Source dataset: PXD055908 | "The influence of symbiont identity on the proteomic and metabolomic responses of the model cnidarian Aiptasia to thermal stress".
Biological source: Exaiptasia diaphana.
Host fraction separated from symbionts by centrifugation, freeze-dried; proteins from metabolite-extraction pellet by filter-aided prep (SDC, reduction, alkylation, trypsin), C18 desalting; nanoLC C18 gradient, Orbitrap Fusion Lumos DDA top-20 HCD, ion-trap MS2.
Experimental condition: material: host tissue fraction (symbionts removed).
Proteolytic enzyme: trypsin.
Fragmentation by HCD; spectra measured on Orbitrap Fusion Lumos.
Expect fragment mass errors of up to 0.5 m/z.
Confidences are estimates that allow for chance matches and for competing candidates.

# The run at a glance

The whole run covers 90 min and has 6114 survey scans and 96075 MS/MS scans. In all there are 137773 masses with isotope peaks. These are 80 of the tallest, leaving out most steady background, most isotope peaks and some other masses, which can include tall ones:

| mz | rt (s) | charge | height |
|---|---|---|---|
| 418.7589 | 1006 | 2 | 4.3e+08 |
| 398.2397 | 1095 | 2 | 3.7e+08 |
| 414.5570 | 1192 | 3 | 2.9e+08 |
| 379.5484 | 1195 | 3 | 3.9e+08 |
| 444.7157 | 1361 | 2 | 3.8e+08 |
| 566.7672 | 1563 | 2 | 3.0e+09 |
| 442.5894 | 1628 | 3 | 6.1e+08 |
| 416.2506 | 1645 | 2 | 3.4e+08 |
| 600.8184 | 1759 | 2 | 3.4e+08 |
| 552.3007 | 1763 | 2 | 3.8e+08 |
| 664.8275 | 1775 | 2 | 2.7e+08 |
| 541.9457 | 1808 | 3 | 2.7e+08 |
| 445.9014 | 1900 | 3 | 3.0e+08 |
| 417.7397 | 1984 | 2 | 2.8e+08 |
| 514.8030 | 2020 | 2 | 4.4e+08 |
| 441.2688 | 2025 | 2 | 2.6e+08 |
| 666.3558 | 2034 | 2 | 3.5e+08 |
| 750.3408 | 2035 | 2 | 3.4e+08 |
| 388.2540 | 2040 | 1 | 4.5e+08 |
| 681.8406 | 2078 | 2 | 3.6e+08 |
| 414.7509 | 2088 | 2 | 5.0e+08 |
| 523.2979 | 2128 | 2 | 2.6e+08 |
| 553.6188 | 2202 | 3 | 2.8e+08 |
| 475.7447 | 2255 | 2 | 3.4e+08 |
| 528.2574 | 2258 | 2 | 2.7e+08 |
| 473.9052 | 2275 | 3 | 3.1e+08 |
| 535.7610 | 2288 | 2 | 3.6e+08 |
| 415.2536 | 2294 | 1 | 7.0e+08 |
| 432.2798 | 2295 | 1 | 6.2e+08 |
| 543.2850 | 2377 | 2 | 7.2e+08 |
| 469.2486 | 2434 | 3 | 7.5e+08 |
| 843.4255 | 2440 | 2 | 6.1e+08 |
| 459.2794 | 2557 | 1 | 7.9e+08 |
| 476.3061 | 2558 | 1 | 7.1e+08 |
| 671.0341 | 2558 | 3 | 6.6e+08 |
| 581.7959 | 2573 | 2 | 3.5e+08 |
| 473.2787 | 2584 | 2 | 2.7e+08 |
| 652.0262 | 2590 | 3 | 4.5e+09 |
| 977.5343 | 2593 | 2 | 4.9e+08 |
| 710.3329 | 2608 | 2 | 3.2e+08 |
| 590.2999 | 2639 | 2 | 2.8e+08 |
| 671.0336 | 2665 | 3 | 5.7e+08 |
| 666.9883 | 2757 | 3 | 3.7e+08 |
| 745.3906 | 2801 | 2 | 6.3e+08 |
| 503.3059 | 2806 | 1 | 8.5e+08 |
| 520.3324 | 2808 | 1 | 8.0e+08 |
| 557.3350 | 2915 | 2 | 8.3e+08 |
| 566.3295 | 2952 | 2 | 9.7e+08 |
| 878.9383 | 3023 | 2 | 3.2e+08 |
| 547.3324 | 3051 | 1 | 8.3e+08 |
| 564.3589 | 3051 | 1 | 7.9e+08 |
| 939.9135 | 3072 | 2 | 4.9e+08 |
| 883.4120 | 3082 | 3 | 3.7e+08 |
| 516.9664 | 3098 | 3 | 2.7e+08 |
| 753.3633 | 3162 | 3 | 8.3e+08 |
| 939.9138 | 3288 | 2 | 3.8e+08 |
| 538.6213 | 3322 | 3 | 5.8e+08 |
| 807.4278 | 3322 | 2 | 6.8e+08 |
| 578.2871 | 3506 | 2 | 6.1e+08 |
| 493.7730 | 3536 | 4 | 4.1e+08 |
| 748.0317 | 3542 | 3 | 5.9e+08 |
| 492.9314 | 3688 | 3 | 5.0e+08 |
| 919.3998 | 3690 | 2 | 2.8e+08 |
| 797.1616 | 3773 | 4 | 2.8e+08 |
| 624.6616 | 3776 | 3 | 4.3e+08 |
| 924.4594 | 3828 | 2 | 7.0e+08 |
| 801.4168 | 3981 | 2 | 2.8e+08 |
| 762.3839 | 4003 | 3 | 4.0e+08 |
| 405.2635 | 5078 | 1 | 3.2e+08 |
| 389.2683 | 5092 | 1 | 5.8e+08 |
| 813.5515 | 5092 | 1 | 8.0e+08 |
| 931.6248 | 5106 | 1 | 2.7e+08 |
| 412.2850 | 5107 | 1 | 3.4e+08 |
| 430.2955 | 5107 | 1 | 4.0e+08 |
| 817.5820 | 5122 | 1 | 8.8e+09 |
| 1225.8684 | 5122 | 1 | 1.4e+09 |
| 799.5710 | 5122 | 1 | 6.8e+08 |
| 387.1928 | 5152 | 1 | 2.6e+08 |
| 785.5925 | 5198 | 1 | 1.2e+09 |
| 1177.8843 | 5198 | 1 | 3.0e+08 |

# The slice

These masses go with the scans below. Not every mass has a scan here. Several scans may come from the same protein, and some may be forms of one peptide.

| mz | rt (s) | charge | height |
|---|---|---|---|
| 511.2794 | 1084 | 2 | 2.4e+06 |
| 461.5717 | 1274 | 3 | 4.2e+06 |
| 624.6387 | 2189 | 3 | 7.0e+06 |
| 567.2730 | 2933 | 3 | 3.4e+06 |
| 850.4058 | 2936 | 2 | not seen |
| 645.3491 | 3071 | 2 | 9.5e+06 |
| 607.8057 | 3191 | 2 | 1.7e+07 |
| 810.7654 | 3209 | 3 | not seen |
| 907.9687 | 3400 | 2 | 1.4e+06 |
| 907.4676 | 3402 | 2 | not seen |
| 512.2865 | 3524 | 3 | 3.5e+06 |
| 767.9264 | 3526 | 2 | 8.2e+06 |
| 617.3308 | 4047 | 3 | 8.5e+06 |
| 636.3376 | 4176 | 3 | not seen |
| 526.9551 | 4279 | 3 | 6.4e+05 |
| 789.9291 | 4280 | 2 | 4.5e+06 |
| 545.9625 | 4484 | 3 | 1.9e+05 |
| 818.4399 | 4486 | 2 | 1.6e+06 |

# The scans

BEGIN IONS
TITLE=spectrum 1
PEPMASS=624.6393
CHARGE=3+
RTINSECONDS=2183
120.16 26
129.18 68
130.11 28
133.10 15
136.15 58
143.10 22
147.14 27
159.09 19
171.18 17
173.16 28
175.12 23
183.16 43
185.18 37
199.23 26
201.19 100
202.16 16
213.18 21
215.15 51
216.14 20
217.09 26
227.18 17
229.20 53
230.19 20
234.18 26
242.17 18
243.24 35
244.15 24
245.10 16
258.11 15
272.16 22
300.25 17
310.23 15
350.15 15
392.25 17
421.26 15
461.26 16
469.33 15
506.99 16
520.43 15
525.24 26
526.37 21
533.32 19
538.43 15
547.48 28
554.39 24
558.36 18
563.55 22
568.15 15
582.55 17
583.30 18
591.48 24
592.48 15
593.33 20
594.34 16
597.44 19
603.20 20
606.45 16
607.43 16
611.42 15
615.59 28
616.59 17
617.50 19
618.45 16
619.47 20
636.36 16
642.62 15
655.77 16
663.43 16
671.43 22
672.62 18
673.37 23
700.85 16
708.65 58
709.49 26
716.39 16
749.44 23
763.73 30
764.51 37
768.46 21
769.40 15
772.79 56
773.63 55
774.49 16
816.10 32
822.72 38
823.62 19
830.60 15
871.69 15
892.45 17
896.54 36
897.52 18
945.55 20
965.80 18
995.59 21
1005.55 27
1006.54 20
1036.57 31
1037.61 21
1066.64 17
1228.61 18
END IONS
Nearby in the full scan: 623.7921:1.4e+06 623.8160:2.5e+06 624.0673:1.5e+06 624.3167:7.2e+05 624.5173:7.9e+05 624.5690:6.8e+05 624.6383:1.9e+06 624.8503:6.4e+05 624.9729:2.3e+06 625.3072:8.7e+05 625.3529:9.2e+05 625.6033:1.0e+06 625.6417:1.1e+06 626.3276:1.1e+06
Assignments:
| m/z | ion |
|---|---|
| 129.18 | y1-H2O |
| 136.15 | immonium Y |
| 147.14 | y1 |
| 201.19 | a2 |
| 229.20 | b2 |
| 234.18 | y2 |
| 300.25 | a3 |
| 310.23 | b3-H2O |
| 525.24 | y4 |
| 591.48 | y10++ |
| 636.36 | y5-H2O |
| 708.65 | y12++ |
| 768.46 | y6 |
| 772.79 | y13++ |
| 822.72 | y14++ |
| 896.54 | y7 |
| 897.52 | y7 isotope |
| 995.59 | y8 |
| 1066.64 | y9 |
Interpretation: EVVEAYDAVKNEYQSK
How sure: 0.99

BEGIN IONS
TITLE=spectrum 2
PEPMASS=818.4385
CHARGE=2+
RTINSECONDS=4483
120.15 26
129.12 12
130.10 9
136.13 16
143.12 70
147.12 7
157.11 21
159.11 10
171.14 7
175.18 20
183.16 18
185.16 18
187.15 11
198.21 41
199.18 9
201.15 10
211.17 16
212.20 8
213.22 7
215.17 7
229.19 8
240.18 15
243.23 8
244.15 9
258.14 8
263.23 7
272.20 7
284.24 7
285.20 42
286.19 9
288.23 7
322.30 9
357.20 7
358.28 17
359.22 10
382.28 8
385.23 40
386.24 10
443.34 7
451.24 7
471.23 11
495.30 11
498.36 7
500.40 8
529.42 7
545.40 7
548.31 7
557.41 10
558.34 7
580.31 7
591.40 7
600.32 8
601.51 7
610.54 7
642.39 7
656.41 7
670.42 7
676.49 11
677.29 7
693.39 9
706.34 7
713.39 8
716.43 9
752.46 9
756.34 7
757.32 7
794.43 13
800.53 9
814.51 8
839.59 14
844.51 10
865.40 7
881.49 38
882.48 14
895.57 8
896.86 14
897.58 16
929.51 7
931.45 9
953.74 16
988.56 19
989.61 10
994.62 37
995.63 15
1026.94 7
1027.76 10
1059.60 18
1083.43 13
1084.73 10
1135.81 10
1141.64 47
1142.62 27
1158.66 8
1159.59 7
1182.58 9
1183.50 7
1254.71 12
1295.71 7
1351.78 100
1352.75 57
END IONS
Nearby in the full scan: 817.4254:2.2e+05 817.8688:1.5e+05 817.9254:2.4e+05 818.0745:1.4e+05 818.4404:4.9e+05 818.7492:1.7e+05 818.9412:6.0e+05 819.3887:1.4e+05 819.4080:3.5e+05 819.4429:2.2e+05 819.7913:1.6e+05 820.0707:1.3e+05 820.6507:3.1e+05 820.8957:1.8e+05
Assignments:
| m/z | ion |
|---|---|
| 120.15 | immonium F |
| 143.12 | a1 |
| 157.11 | y1-H2O |
| 171.14 | b1 |
| 175.18 | y1 |
| 285.20 | b2 |
| 322.30 | y2 |
| 382.28 | b3 |
| 451.24 | y3 |
| 495.30 | b4 |
| 580.31 | y4 |
| 642.39 | b5 |
| 693.39 | y5 |
| 794.43 | y6 |
| 814.51 | a7 |
| 881.49 | y7 |
| 882.48 | y7 isotope |
| 994.62 | y8 |
| 995.63 | y8 isotope |
| 1141.64 | y9 |
| 1142.62 | y9 isotope |
| 1254.71 | y10 |
| 1351.78 | y11 |
| 1352.75 | y11 isotope |
Interpretation: (cam)-INPLFLSTIEEFR
How sure: 0.85

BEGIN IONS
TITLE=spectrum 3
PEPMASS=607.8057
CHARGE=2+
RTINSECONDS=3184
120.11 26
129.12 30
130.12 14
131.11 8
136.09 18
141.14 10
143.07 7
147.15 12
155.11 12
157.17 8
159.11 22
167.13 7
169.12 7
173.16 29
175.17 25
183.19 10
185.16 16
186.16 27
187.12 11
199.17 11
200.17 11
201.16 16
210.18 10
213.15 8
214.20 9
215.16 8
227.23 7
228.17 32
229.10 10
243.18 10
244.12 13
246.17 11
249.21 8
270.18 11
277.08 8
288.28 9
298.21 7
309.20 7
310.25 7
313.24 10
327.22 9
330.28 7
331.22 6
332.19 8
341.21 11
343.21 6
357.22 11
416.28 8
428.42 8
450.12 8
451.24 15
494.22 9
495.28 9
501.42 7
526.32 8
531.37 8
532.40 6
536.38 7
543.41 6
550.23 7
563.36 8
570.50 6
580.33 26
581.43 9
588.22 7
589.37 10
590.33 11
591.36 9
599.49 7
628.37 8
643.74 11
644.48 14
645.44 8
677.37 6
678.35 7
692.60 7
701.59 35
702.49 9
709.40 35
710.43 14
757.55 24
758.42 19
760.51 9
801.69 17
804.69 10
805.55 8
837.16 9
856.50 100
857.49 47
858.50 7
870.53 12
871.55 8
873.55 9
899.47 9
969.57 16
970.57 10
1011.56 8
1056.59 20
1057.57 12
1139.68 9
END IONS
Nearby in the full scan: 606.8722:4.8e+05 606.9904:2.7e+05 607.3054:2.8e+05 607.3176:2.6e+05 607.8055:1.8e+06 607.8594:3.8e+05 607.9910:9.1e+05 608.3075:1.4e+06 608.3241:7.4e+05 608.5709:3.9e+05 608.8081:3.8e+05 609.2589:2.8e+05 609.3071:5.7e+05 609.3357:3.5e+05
Assignments:
| m/z | ion |
|---|---|
| 120.11 | immonium F |
| 136.09 | immonium Y |
| 141.14 | b2-H2O |
| 157.17 | y1-H2O |
| 159.11 | b2 |
| 175.17 | y1 |
| 228.17 | b3-H2O |
| 246.17 | b3 |
| 288.28 | y2 |
| 341.21 | b4-H2O |
| 451.24 | y3 |
| 563.36 | y4-NH3 or y9-H2O++ |
| 580.33 | y4 |
| 581.43 | y4 isotope |
| 709.40 | y5 |
| 710.43 | y5 isotope |
| 856.50 | y6 |
| 857.49 | y6 isotope |
| 899.47 | a8 |
| 969.57 | y7 |
| 970.57 | y7 isotope |
| 1056.59 | y8 |
| 1057.57 | y8 isotope |
Interpretation: ASSIFEEYIR
How sure: 0.99

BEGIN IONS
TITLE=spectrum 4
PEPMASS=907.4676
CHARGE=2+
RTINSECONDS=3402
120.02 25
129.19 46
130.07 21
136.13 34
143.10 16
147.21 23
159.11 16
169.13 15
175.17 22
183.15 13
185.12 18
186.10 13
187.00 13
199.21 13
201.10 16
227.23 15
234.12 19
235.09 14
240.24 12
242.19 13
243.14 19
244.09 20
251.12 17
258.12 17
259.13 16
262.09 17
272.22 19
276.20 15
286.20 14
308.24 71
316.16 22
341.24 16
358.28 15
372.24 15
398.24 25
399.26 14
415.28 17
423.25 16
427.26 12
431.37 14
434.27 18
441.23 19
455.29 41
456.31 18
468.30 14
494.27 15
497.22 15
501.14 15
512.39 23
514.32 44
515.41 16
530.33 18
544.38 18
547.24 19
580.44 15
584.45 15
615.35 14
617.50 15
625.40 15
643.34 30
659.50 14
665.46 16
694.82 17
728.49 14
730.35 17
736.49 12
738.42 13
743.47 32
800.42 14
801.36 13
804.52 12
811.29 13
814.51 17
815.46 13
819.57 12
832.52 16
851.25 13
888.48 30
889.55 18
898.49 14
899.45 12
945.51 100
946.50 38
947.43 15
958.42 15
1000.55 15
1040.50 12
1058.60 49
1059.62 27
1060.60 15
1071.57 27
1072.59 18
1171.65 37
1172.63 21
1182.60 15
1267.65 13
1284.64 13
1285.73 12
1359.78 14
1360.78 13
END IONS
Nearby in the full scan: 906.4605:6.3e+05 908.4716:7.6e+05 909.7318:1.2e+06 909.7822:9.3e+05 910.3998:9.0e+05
Assignments:
| m/z | ion |
|---|---|
| 175.17 | y1 |
| 259.13 | b2 |
| 358.28 | b3 |
| 441.23 | b4-H2O |
| 514.32 | y5 |
| 515.41 | y5 isotope |
| 530.33 | b5 |
| 615.35 | a6 |
| 625.40 | b6-H2O or y6-H2O |
| 643.34 | y6 or b6 |
| 728.49 | a7 |
| 730.35 | y7 |
| 738.42 | b7-H2O |
| 888.48 | y9 |
| 889.55 | y9 isotope |
| 898.49 | precursor-H2O++ |
| 945.51 | y10 |
| 946.50 | y10 isotope |
| 1058.60 | y11 |
| 1059.62 | y11 isotope |
| 1171.65 | y12 |
| 1172.63 | y12 isotope |
| 1284.64 | y13 |
| 1285.73 | y13 isotope |
Interpretation: EEVTALLLGGTSEPANGR
How sure: 0.99

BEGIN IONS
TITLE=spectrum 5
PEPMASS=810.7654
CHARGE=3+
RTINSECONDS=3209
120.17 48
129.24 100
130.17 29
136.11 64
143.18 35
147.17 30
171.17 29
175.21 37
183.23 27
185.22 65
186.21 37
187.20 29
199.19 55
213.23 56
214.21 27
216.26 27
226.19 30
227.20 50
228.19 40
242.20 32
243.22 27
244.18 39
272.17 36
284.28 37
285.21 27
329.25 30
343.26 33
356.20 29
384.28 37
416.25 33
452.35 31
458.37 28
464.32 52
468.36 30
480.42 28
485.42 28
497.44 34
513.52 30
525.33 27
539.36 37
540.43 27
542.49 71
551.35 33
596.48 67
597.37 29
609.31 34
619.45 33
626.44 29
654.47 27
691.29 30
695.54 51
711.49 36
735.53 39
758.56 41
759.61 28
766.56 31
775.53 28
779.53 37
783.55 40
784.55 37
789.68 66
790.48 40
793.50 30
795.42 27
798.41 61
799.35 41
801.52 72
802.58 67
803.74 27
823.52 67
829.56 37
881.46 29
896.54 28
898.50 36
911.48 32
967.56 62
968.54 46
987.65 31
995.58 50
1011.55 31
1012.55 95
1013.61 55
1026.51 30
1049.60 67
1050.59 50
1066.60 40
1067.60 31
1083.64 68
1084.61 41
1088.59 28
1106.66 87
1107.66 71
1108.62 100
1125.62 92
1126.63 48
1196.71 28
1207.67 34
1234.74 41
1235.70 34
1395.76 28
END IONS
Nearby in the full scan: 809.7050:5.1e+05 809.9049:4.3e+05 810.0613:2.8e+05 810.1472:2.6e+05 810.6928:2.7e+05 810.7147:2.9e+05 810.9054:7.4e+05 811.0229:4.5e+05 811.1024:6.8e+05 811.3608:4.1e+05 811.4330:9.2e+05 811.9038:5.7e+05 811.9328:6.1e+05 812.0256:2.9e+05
Assignments:
| m/z | ion |
|---|---|
| 175.21 | y1 |
| 183.23 | a2 |
| 272.17 | y2 |
| 329.25 | y3 |
| 525.33 | y11++ |
| 539.36 | y5 |
| 596.48 | y6 |
| 597.37 | y6 isotope |
| 691.29 | b15++ |
| 695.54 | y7 |
| 766.56 | y8 |
| 795.42 | b17-H2O++ |
| 801.52 | b9 |
| 823.52 | y9 |
| 881.46 | b10-NH3 |
| 898.50 | b10 |
| 1026.51 | b11 |
| 1049.60 | y11 |
| 1050.59 | y11 isotope |
| 1083.64 | b12 |
| 1084.61 | b12 isotope |
| 1088.59 | y12-H2O |
| 1106.66 | y12 |
| 1107.66 | y12 isotope |
| 1196.71 | b13 |
| 1234.74 | y13 |
| 1235.70 | y13 isotope |
Interpretation: IPGPQGPPGPQGIQGPEGAVGPIGPR
How sure: 0.99

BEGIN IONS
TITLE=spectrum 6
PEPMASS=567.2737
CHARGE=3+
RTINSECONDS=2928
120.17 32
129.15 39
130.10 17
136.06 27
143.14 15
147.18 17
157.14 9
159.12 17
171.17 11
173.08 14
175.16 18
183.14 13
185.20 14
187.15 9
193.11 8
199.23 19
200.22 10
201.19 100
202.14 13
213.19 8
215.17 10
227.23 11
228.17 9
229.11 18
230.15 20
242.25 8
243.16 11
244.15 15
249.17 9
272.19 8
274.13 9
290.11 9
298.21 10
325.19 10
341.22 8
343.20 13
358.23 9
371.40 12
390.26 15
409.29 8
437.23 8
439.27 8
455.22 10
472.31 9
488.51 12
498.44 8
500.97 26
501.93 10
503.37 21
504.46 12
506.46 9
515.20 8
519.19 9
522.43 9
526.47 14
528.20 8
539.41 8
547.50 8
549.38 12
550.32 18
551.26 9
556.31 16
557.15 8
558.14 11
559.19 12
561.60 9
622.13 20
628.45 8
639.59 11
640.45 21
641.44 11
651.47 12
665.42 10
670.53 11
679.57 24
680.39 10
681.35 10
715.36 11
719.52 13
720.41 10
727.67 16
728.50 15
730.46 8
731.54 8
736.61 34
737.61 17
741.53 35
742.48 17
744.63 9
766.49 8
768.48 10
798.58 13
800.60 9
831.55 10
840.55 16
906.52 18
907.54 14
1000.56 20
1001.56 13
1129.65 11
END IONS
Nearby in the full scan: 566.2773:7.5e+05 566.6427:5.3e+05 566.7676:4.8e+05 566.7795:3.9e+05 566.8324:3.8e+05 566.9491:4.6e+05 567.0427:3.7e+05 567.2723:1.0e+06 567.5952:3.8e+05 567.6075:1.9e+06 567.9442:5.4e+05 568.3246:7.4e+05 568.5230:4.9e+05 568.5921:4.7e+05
Assignments:
| m/z | ion |
|---|---|
| 157.14 | y1-H2O |
| 175.16 | y1 |
| 201.19 | a2 |
| 229.11 | b2 |
| 325.19 | b3-H2O |
| 343.20 | b3 |
| 390.26 | y3 |
| 500.97 | y8++ |
| 503.37 | y4 |
| 622.13 | y10++ |
| 640.45 | y5 |
| 641.44 | y5 isotope |
| 679.57 | y11++ |
| 736.61 | y12++ |
| 741.53 | y6 |
| 742.48 | y6 isotope |
| 840.55 | y7 |
| 1000.56 | y8 |
| 1001.56 | y8 isotope |
| 1129.65 | y9 |
Interpretation: DLNDLEC(cam)VTHLSQR
How sure: 0.99

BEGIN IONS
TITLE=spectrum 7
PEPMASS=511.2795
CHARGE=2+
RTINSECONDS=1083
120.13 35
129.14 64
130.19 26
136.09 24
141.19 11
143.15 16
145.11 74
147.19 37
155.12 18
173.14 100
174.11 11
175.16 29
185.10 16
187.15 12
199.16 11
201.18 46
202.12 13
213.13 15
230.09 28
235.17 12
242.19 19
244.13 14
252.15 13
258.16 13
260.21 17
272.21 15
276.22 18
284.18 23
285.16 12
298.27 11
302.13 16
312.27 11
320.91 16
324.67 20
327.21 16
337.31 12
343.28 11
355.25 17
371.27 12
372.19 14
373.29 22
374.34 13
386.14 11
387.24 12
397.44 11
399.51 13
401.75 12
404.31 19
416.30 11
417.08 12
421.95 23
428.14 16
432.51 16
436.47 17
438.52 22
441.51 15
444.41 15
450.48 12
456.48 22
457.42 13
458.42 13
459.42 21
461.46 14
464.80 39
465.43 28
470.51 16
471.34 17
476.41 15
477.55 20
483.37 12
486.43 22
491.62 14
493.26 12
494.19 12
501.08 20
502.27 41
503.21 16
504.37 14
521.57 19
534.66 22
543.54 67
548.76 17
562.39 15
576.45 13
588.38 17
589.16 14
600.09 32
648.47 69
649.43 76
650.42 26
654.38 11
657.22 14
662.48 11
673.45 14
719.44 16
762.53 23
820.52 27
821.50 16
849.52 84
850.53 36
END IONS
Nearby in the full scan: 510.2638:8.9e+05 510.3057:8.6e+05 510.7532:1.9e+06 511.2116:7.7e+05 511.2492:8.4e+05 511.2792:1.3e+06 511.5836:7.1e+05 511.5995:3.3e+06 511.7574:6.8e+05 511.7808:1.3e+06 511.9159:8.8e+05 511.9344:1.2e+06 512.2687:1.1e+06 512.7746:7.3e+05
Assignments:
| m/z | ion |
|---|---|
| 129.14 | y1-H2O |
| 145.11 | a2 |
| 147.19 | y1 |
| 155.12 | b2-H2O |
| 173.14 | b2 |
| 242.19 | b3-H2O |
| 260.21 | b3 or y2 |
| 355.25 | b4-H2O |
| 373.29 | b4 |
| 502.27 | precursor-H2O++ |
| 562.39 | y5 |
| 649.43 | y6 |
| 650.42 | y6 isotope |
| 762.53 | y7 |
| 849.52 | y8 |
| 850.53 | y8 isotope |
Interpretation: TASLSTNSIK
How sure: 0.95

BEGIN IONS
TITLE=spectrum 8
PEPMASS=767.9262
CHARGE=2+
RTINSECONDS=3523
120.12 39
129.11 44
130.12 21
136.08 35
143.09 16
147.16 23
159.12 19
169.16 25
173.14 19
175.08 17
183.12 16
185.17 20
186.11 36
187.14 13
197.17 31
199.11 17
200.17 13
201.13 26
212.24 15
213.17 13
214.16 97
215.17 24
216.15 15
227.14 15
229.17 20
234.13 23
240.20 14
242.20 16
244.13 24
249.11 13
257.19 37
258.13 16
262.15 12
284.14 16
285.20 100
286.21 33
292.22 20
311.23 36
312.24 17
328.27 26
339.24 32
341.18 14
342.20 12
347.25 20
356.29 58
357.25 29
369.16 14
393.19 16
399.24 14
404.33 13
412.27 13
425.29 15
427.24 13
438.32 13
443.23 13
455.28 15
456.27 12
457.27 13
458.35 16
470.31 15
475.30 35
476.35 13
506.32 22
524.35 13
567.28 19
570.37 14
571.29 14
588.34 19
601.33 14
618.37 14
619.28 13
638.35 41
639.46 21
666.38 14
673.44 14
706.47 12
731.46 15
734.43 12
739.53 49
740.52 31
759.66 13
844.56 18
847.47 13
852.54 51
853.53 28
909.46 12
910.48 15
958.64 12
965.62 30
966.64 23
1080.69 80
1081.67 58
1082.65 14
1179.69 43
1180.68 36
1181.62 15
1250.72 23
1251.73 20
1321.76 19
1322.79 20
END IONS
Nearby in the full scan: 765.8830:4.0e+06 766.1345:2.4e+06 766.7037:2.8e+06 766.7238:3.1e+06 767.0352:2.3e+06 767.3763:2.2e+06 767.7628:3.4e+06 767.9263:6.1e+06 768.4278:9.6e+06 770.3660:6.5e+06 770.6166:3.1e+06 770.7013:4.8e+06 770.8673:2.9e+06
Assignments:
| m/z | ion |
|---|---|
| 129.11 | y1-H2O |
| 136.08 | immonium Y |
| 147.16 | y1 |
| 186.11 | a2 |
| 197.17 | b2-NH3 |
| 214.16 | b2 |
| 234.13 | y2 |
| 257.19 | a3 |
| 285.20 | b3 |
| 328.27 | a4 |
| 339.24 | b4-NH3 |
| 347.25 | y3 |
| 356.29 | b4 |
| 427.24 | a5 or y7++ |
| 438.32 | b5-NH3 |
| 455.28 | b5 |
| 457.27 | y4-H2O |
| 458.35 | y4-NH3 |
| 475.30 | y4 |
| 476.35 | y4 isotope |
| 570.37 | b6 |
| 638.35 | y5 |
| 639.46 | y5 isotope |
| 666.38 | b7-NH3 |
| 739.53 | y6 |
| 852.54 | y7 |
| 853.53 | y7 isotope |
| 965.62 | y8 |
| 966.64 | y8 isotope |
| 1080.69 | y9 |
| 1081.67 | y9 isotope |
| 1179.69 | y10 |
| 1180.68 | y10 isotope |
| 1250.72 | y11 |
| 1251.73 | y11 isotope |
| 1321.76 | y12 |
| 1322.79 | y12 isotope |
Interpretation: VNAAVDILTYQISK
How sure: 0.99

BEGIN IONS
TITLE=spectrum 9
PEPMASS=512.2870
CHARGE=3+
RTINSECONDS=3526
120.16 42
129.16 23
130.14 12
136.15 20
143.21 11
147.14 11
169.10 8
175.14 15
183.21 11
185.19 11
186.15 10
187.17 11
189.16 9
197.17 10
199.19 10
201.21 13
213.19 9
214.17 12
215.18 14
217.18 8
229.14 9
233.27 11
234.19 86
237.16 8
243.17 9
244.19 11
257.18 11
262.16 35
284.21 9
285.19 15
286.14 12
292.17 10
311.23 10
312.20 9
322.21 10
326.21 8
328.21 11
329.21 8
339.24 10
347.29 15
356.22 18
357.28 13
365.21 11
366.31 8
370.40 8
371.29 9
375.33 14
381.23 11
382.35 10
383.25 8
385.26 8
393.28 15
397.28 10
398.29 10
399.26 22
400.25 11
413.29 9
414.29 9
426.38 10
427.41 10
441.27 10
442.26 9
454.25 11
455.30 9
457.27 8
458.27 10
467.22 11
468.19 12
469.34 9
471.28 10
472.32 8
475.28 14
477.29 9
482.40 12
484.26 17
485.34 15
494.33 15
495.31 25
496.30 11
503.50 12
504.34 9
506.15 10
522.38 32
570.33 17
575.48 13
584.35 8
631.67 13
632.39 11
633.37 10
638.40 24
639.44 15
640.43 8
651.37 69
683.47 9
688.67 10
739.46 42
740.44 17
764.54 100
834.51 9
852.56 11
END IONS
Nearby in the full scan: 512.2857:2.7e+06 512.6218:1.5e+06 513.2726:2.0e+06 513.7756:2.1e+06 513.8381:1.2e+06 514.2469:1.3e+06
Same neutral mass as scan 8, at another charge and at about the same time. Shared peaks include scan 8's b6, y1, y2, y3, y4, y5, y6 and y7.
Assignments:
| m/z | ion |
|---|---|
| 129.16 | y1-H2O |
| 136.15 | immonium Y |
| 147.14 | y1 |
| 197.17 | b2-NH3 |
| 214.17 | b2 |
| 217.18 | y2-NH3 |
| 234.19 | y2 |
| 257.18 | a3 |
| 285.19 | b3 |
| 339.24 | b4-NH3 |
| 347.29 | y3 |
| 356.22 | b4 |
| 457.27 | y4-H2O |
| 475.28 | y4 |
| 570.33 | b6 |
| 638.40 | y5 |
| 651.37 | b12++ |
| 683.47 | b7 |
| 739.46 | y6 |
| 740.44 | y6 isotope |
| 852.56 | y7 |
Interpretation: VNAAVDILTYQISK
How sure: 0.99

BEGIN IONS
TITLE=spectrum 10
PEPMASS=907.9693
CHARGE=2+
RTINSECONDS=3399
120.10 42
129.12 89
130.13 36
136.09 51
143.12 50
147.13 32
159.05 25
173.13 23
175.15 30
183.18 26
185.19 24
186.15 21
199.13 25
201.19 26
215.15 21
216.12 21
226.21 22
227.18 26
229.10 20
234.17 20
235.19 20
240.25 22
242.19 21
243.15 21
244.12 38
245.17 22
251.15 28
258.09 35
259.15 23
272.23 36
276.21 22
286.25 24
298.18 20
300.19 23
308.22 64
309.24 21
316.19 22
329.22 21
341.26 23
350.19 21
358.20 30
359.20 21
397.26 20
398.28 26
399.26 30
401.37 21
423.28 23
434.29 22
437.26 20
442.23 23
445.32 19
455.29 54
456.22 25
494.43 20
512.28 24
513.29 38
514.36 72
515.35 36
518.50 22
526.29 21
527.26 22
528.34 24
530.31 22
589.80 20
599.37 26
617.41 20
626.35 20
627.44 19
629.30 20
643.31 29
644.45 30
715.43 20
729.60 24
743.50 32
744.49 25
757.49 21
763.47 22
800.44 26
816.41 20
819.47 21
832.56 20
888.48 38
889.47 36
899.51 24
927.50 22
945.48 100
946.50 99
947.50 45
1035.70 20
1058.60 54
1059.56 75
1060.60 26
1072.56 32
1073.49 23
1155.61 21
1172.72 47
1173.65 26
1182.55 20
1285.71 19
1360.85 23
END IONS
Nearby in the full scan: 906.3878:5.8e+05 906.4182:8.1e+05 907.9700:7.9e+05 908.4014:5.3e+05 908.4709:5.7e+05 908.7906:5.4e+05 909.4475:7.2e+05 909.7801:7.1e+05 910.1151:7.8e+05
Assignments:
| m/z | ion |
|---|---|
| 175.15 | y1 |
| 215.15 | y2-NH3 |
| 259.15 | b2 |
| 329.22 | y3-NH3 |
| 358.20 | b3 |
| 399.26 | y4-H2O |
| 512.28 | b5-H2O |
| 514.36 | y5 |
| 530.31 | b5 |
| 626.35 | y6-NH3 or b6-NH3 |
| 643.31 | y6 or b6 |
| 888.48 | y9 |
| 927.50 | y10-H2O |
| 945.48 | y10 |
| 1058.60 | y11 |
Interpretation: EEVTALLLGGTSEPANGR with an M+1 precursor
How sure: 0.45
Other contenders: EEVTALLLGGTSEPAN(deam)GR [0.45]
The extra dalton could be deamidation or an isotope peak.

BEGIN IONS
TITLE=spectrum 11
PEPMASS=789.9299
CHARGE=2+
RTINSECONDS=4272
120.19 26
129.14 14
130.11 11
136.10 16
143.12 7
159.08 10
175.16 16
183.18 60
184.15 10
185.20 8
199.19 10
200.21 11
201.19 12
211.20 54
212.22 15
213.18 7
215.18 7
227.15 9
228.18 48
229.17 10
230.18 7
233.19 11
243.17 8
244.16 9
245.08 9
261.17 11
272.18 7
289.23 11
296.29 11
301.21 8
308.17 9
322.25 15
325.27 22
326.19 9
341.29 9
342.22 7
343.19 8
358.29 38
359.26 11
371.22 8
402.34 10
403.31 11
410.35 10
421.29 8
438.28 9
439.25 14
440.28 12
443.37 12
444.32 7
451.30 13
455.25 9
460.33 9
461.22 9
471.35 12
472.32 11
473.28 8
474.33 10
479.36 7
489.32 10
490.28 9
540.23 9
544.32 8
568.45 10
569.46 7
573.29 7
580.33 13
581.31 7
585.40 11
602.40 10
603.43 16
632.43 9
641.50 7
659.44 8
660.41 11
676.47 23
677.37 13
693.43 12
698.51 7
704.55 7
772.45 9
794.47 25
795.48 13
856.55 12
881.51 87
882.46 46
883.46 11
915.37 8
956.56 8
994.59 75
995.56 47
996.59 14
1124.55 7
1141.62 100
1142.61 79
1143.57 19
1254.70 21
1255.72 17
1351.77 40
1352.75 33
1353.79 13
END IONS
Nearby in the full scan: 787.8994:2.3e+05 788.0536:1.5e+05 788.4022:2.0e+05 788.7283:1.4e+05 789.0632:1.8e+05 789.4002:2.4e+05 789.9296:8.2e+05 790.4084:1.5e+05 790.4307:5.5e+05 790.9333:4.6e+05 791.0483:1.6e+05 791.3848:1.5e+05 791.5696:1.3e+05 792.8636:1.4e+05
Against scan 2, the neutral mass is about 57.02 Da lighter. The peaks in common include that scan's y4, y5, y6, y7, y8, y9, y10 and y11. Moved by the same mass: scan 2's b2 to 228.18, b3 to 325.27, b4 to 438.28, b5 to 585.40.
Assignments:
| m/z | ion |
|---|---|
| 120.19 | immonium F |
| 175.16 | y1 |
| 200.21 | a2 |
| 211.20 | b2-NH3 |
| 228.18 | b2 |
| 308.17 | b3-NH3 |
| 322.25 | y2 |
| 325.27 | b3 |
| 410.35 | a4 |
| 421.29 | b4-NH3 |
| 438.28 | b4 |
| 451.30 | y3 |
| 568.45 | b5-NH3 |
| 580.33 | y4 |
| 585.40 | b5 |
| 676.47 | y11++ or y5-NH3 |
| 693.43 | y5 |
| 698.51 | b6 |
| 794.47 | y6 |
| 795.48 | y6 isotope |
| 881.51 | y7 |
| 882.46 | y7 isotope |
| 994.59 | y8 |
| 995.56 | y8 isotope |
| 1124.55 | y9-NH3 |
| 1141.62 | y9 |
| 1142.61 | y9 isotope |
| 1254.70 | y10 |
| 1255.72 | y10 isotope |
| 1351.77 | y11 |
| 1352.75 | y11 isotope |
Interpretation: INPLFLSTIEEFR
How sure: 0.99

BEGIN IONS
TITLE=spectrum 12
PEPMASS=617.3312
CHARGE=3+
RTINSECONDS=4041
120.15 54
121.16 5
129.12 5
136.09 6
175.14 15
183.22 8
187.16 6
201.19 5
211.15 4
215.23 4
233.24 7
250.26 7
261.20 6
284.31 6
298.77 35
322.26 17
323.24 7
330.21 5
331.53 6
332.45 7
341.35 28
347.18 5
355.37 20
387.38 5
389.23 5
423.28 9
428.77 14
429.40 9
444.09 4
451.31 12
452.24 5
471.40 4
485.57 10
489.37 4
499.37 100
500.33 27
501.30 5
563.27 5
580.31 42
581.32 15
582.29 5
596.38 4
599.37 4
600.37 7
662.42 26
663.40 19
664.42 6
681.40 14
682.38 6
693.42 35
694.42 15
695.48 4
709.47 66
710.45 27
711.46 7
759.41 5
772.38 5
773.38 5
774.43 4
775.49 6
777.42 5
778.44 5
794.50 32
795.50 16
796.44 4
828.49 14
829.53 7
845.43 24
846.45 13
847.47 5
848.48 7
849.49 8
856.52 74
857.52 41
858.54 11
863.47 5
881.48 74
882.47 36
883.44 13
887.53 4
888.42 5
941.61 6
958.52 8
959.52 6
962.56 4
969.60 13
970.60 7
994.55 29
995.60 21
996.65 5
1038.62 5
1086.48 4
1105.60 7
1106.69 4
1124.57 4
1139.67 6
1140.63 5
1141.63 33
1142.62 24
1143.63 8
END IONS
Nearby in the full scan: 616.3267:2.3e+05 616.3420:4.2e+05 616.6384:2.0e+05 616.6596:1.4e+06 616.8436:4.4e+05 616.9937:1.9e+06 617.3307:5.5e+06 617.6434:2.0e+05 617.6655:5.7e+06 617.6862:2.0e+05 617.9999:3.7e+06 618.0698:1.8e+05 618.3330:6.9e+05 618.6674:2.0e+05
Relative to scan 2, this peptide measures about 214.11 Da heavier. Recurring here: that scan's y2, y3, y4, y5, y6, y7, y8 and y9. Moved by the same mass: scan 2's b2 to 499.37 (b4 here), b3 to 596.38 (b5 here), b4 to 709.47 (b6 here), b5 to 856.52 (b7 here).
Assignments:
| m/z | ion |
|---|---|
| 120.15 | immonium F |
| 175.14 | y1 |
| 298.77 | b5++ |
| 322.26 | y2 |
| 355.37 | b6++ |
| 428.77 | b7++ |
| 451.31 | y3 |
| 452.24 | y3 isotope |
| 485.57 | b8++ |
| 499.37 | b4 |
| 500.33 | b4 isotope |
| 563.27 | y4-NH3 |
| 580.31 | y4 |
| 581.32 | y4 isotope |
| 596.38 | b5 |
| 693.42 | y5 |
| 694.42 | y5 isotope |
| 709.47 | b6 |
| 710.45 | b6 isotope |
| 777.42 | y6-NH3 |
| 794.50 | y6 |
| 795.50 | y6 isotope |
| 856.52 | b7 |
| 857.52 | b7 isotope |
| 881.48 | y7 |
| 882.47 | y7 isotope |
| 969.60 | b8 |
| 970.60 | b8 isotope |
| 994.55 | y8 |
| 995.60 | y8 isotope |
| 1038.62 | b9-H2O |
| 1139.67 | b10-H2O |
| 1141.63 | y9 |
| 1142.62 | y9 isotope |
Interpretation: DRINPLFLSTIEEFR
How sure: 0.99

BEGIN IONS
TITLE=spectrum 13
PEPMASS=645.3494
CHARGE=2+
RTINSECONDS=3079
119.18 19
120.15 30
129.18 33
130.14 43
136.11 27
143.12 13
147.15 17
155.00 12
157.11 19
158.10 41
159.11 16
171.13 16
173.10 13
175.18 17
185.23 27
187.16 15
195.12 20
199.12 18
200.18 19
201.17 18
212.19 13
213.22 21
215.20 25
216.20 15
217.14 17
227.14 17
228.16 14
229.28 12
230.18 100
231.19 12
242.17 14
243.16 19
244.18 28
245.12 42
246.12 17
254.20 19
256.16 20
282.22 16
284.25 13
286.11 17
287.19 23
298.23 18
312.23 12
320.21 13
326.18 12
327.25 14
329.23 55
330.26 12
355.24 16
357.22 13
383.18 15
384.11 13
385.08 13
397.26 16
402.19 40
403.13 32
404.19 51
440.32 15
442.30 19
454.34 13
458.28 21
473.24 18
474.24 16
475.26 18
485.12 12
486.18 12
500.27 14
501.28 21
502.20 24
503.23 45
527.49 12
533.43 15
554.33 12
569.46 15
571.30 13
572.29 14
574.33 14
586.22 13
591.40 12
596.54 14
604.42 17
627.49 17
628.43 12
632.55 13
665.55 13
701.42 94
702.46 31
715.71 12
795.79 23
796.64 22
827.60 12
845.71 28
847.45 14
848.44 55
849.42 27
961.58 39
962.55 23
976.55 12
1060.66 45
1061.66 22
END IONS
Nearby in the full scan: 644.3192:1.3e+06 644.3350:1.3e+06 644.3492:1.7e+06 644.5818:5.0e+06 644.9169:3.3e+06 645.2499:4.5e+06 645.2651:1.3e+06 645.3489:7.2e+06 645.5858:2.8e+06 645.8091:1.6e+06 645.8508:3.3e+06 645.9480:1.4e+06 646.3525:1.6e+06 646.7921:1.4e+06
Assignments:
| m/z | ion |
|---|---|
| 120.15 | immonium F |
| 129.18 | y1-H2O |
| 130.14 | y1-NH3 |
| 147.15 | y1 |
| 212.19 | b2-H2O |
| 213.22 | b2-NH3 |
| 227.14 | y2-NH3 |
| 230.18 | b2 |
| 244.18 | y2 |
| 312.23 | b3-NH3 |
| 329.23 | b3 |
| 404.19 | y3 |
| 442.30 | b4 |
| 500.27 | y4-NH3 |
| 604.42 | y5 |
| 701.42 | y6 |
| 702.46 | y6 isotope |
| 848.44 | y7 |
| 849.42 | y7 isotope |
| 961.58 | y8 |
| 962.55 | y8 isotope |
| 1060.66 | y9 |
| 1061.66 | y9 isotope |
Interpretation: TQVLFPSLC(cam)PK
How sure: 0.99

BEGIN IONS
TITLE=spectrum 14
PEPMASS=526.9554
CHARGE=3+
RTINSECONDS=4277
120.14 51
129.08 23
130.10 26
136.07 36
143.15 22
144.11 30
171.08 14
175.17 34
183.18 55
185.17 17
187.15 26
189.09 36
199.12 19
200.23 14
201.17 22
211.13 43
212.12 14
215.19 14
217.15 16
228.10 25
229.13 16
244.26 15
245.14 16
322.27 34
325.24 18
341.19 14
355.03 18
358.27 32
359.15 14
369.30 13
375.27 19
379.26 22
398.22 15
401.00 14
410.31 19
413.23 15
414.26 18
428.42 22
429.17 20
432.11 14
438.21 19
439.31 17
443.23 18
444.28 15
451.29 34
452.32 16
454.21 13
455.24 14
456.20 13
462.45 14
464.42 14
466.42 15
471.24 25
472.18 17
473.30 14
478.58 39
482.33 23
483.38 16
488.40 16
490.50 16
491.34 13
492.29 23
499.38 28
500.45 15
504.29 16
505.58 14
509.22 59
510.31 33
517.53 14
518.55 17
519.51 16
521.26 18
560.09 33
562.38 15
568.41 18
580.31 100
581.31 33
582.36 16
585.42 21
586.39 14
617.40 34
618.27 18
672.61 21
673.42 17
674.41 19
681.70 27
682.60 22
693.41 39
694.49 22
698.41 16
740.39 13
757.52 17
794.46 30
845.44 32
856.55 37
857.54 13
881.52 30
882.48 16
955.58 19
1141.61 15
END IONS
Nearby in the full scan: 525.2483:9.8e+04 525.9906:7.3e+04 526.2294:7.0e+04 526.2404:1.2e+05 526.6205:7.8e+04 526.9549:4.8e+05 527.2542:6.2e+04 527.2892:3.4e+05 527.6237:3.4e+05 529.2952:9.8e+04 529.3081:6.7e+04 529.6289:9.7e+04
Same neutral mass as scan 11, at another charge and at about the same time. The peaks in common include scan 11's y1, y2, y3, y4, y5, y6, y7 and y9.
Assignments:
| m/z | ion |
|---|---|
| 120.14 | immonium F |
| 175.17 | y1 |
| 211.13 | b2-NH3 |
| 228.10 | b2 |
| 322.27 | y2 |
| 325.24 | b3 |
| 410.31 | a4 |
| 451.29 | y3 |
| 521.26 | precursor-H2O+++ |
| 568.41 | b5-NH3 |
| 580.31 | y4 |
| 581.31 | y4 isotope |
| 585.42 | b5 |
| 693.41 | y5 |
| 694.49 | y5 isotope |
| 698.41 | b6 |
| 794.46 | y6 |
| 881.52 | y7 |
| 882.48 | y7 isotope |
| 1141.61 | y9 |
Interpretation: INPLFLSTIEEFR
How sure: 0.99

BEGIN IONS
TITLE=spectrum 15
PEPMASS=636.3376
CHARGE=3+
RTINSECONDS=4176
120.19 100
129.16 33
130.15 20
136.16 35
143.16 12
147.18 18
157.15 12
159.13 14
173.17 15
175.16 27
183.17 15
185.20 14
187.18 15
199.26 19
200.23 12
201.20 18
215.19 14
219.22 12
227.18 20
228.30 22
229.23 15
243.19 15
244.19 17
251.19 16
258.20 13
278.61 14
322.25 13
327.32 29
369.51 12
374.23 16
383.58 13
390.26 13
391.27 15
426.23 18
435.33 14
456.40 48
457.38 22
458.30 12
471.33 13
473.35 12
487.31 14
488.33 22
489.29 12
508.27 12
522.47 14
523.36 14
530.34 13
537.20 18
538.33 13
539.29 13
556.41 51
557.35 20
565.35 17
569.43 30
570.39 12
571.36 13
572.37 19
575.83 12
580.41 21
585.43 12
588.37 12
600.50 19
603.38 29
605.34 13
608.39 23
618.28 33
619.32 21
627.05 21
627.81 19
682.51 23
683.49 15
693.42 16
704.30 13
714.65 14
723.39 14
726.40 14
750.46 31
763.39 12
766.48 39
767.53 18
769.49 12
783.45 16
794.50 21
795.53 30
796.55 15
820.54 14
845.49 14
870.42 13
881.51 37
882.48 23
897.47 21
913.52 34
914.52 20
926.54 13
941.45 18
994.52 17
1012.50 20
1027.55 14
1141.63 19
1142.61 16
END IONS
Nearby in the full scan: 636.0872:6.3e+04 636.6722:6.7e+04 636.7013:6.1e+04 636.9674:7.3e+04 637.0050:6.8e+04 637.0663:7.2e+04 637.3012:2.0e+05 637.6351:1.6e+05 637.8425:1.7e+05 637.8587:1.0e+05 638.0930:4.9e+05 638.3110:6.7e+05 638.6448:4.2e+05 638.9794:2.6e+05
Relative to scan 12, the neutral mass is about 57.02 Da heavier. Recurring here: scan 12's y1, y2, y4, y5, y6, y7, y8 and y9. Shifted by that mass, divided by the ion's charge: that scan's b4 to 556.41, b5++ to 327.32, b6 to 766.48, b7 to 913.52.
Assignments:
| m/z | ion |
|---|---|
| 120.19 | immonium F |
| 157.15 | y1-H2O |
| 173.17 | b1 |
| 175.16 | y1 |
| 322.25 | y2 |
| 327.32 | b5++ |
| 556.41 | b4 |
| 571.36 | y9++ |
| 580.41 | y4 |
| 693.42 | y5 |
| 766.48 | b6 |
| 767.53 | b6 isotope |
| 794.50 | y6 |
| 881.51 | y7 |
| 882.48 | y7 isotope |
| 913.52 | b7 |
| 914.52 | b7 isotope |
| 994.52 | y8 |
| 1141.63 | y9 |
| 1142.61 | y9 isotope |
Interpretation: (cam)-DRINPLFLSTIEEFR
How sure: 0.70

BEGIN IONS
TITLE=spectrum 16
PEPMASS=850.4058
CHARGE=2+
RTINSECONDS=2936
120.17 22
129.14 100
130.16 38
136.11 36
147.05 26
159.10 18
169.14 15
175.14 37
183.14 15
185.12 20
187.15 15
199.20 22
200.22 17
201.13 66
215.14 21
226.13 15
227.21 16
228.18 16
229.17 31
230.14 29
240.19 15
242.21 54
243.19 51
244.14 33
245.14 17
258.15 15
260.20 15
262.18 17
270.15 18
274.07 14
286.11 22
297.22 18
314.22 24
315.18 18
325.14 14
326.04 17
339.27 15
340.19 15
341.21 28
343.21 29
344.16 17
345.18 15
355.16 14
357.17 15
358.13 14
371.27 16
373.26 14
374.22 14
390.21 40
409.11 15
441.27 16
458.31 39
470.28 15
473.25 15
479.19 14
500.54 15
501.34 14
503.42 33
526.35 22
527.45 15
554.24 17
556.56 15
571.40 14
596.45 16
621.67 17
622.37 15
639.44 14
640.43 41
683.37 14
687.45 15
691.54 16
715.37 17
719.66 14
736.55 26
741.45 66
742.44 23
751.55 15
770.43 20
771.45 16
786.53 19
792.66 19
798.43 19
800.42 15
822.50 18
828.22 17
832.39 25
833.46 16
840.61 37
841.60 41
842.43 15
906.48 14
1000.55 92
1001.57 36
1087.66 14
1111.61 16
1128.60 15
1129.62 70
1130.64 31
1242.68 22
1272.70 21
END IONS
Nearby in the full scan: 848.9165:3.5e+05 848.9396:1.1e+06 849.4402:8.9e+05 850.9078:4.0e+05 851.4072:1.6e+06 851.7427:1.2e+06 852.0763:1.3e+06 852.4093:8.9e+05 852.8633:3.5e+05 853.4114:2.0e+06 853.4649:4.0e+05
Same neutral mass as scan 6, in a different charge state and at about the same time. The peaks in common include that scan's y3, y4, y5, y6, y7, y8, y9 and y12++.
Assignments:
| m/z | ion |
|---|---|
| 175.14 | y1 |
| 201.13 | a2 |
| 229.17 | b2 |
| 325.14 | b3-H2O |
| 343.21 | b3 |
| 373.26 | y3-NH3 |
| 390.21 | y3 |
| 441.27 | b4-NH3 |
| 458.31 | b4 |
| 503.42 | y4 |
| 554.24 | b5-NH3 |
| 571.40 | b5 |
| 640.43 | y5 |
| 683.37 | b6-NH3 |
| 736.55 | y12++ |
| 741.45 | y6 |
| 742.44 | y6 isotope |
| 822.50 | y7-H2O |
| 840.61 | y7 |
| 841.60 | precursor-H2O++ |
| 1000.55 | y8 |
| 1001.57 | y8 isotope |
| 1111.61 | y9-H2O |
| 1129.62 | y9 |
| 1130.64 | y9 isotope |
| 1242.68 | y10 |
Interpretation: DLNDLEC(cam)VTHLSQR
How sure: 0.99

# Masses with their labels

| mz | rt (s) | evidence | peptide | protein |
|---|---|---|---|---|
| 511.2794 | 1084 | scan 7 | TASLSTNSIK | a variant or close relative of GB1/RHD3-type G domain-containing protein (A0A913Y2M3) |
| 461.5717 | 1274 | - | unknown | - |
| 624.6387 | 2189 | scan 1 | EVVEAYDAVKNEYQSK | GB1/RHD3-type G domain-containing protein (A0A913Y2M3) |
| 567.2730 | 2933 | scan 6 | DLNDLEC(cam)VTHLSQR | GB1/RHD3-type G domain-containing protein (A0A913Y2M3) |
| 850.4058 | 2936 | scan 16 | DLNDLEC(cam)VTHLSQR | GB1/RHD3-type G domain-containing protein (A0A913Y2M3) |
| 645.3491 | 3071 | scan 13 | TQVLFPSLC(cam)PK | GB1/RHD3-type G domain-containing protein (A0A913Y2M3) |
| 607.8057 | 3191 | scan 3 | ASSIFEEYIR | GB1/RHD3-type G domain-containing protein (A0A913Y2M3) |
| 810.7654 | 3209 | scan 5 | IPGPQGPPGPQGIQGPEGAVGPIGPR | Uncharacterized protein (A0A913Y0K8) |
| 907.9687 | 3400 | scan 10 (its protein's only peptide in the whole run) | EEVTALLLGGTSEPANGR with an M+1 precursor (uncertain) | Protein kinase C (A0A913WPP8) (rests on one peptide) |
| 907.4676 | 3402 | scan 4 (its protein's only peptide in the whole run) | EEVTALLLGGTSEPANGR | Protein kinase C (A0A913WPP8) (rests on one peptide) |
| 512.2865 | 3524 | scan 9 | VNAAVDILTYQISK | Uncharacterized protein (A0A913Y0K8) |
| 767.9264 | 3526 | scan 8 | VNAAVDILTYQISK | Uncharacterized protein (A0A913Y0K8) |
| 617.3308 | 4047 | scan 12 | DRINPLFLSTIEEFR | GB1/RHD3-type G domain-containing protein (A0A913Y2M3) |
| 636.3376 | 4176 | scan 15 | (cam)-DRINPLFLSTIEEFR (uncertain) | GB1/RHD3-type G domain-containing protein (A0A913Y2M3), if the peptide is right |
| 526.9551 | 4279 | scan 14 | INPLFLSTIEEFR | GB1/RHD3-type G domain-containing protein (A0A913Y2M3) |
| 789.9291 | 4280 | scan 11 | INPLFLSTIEEFR | GB1/RHD3-type G domain-containing protein (A0A913Y2M3) |
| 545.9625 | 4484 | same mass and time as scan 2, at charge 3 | (cam)-INPLFLSTIEEFR | GB1/RHD3-type G domain-containing protein (A0A913Y2M3) |
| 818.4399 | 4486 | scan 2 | (cam)-INPLFLSTIEEFR | GB1/RHD3-type G domain-containing protein (A0A913Y2M3) |

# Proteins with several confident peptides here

- Scans 1, 2, 3, 6, 7, 11, 12, 13, 14 and 16: 7 peptides of GB1/RHD3-type G domain-containing protein (A0A913Y2M3) or of its close relatives. Scan 15 may belong here too.
- Scans 5, 8 and 9: 2 peptides of Uncharacterized protein (A0A913Y0K8). These scans cover residues 164-177 and 201-226 of its 375 residues.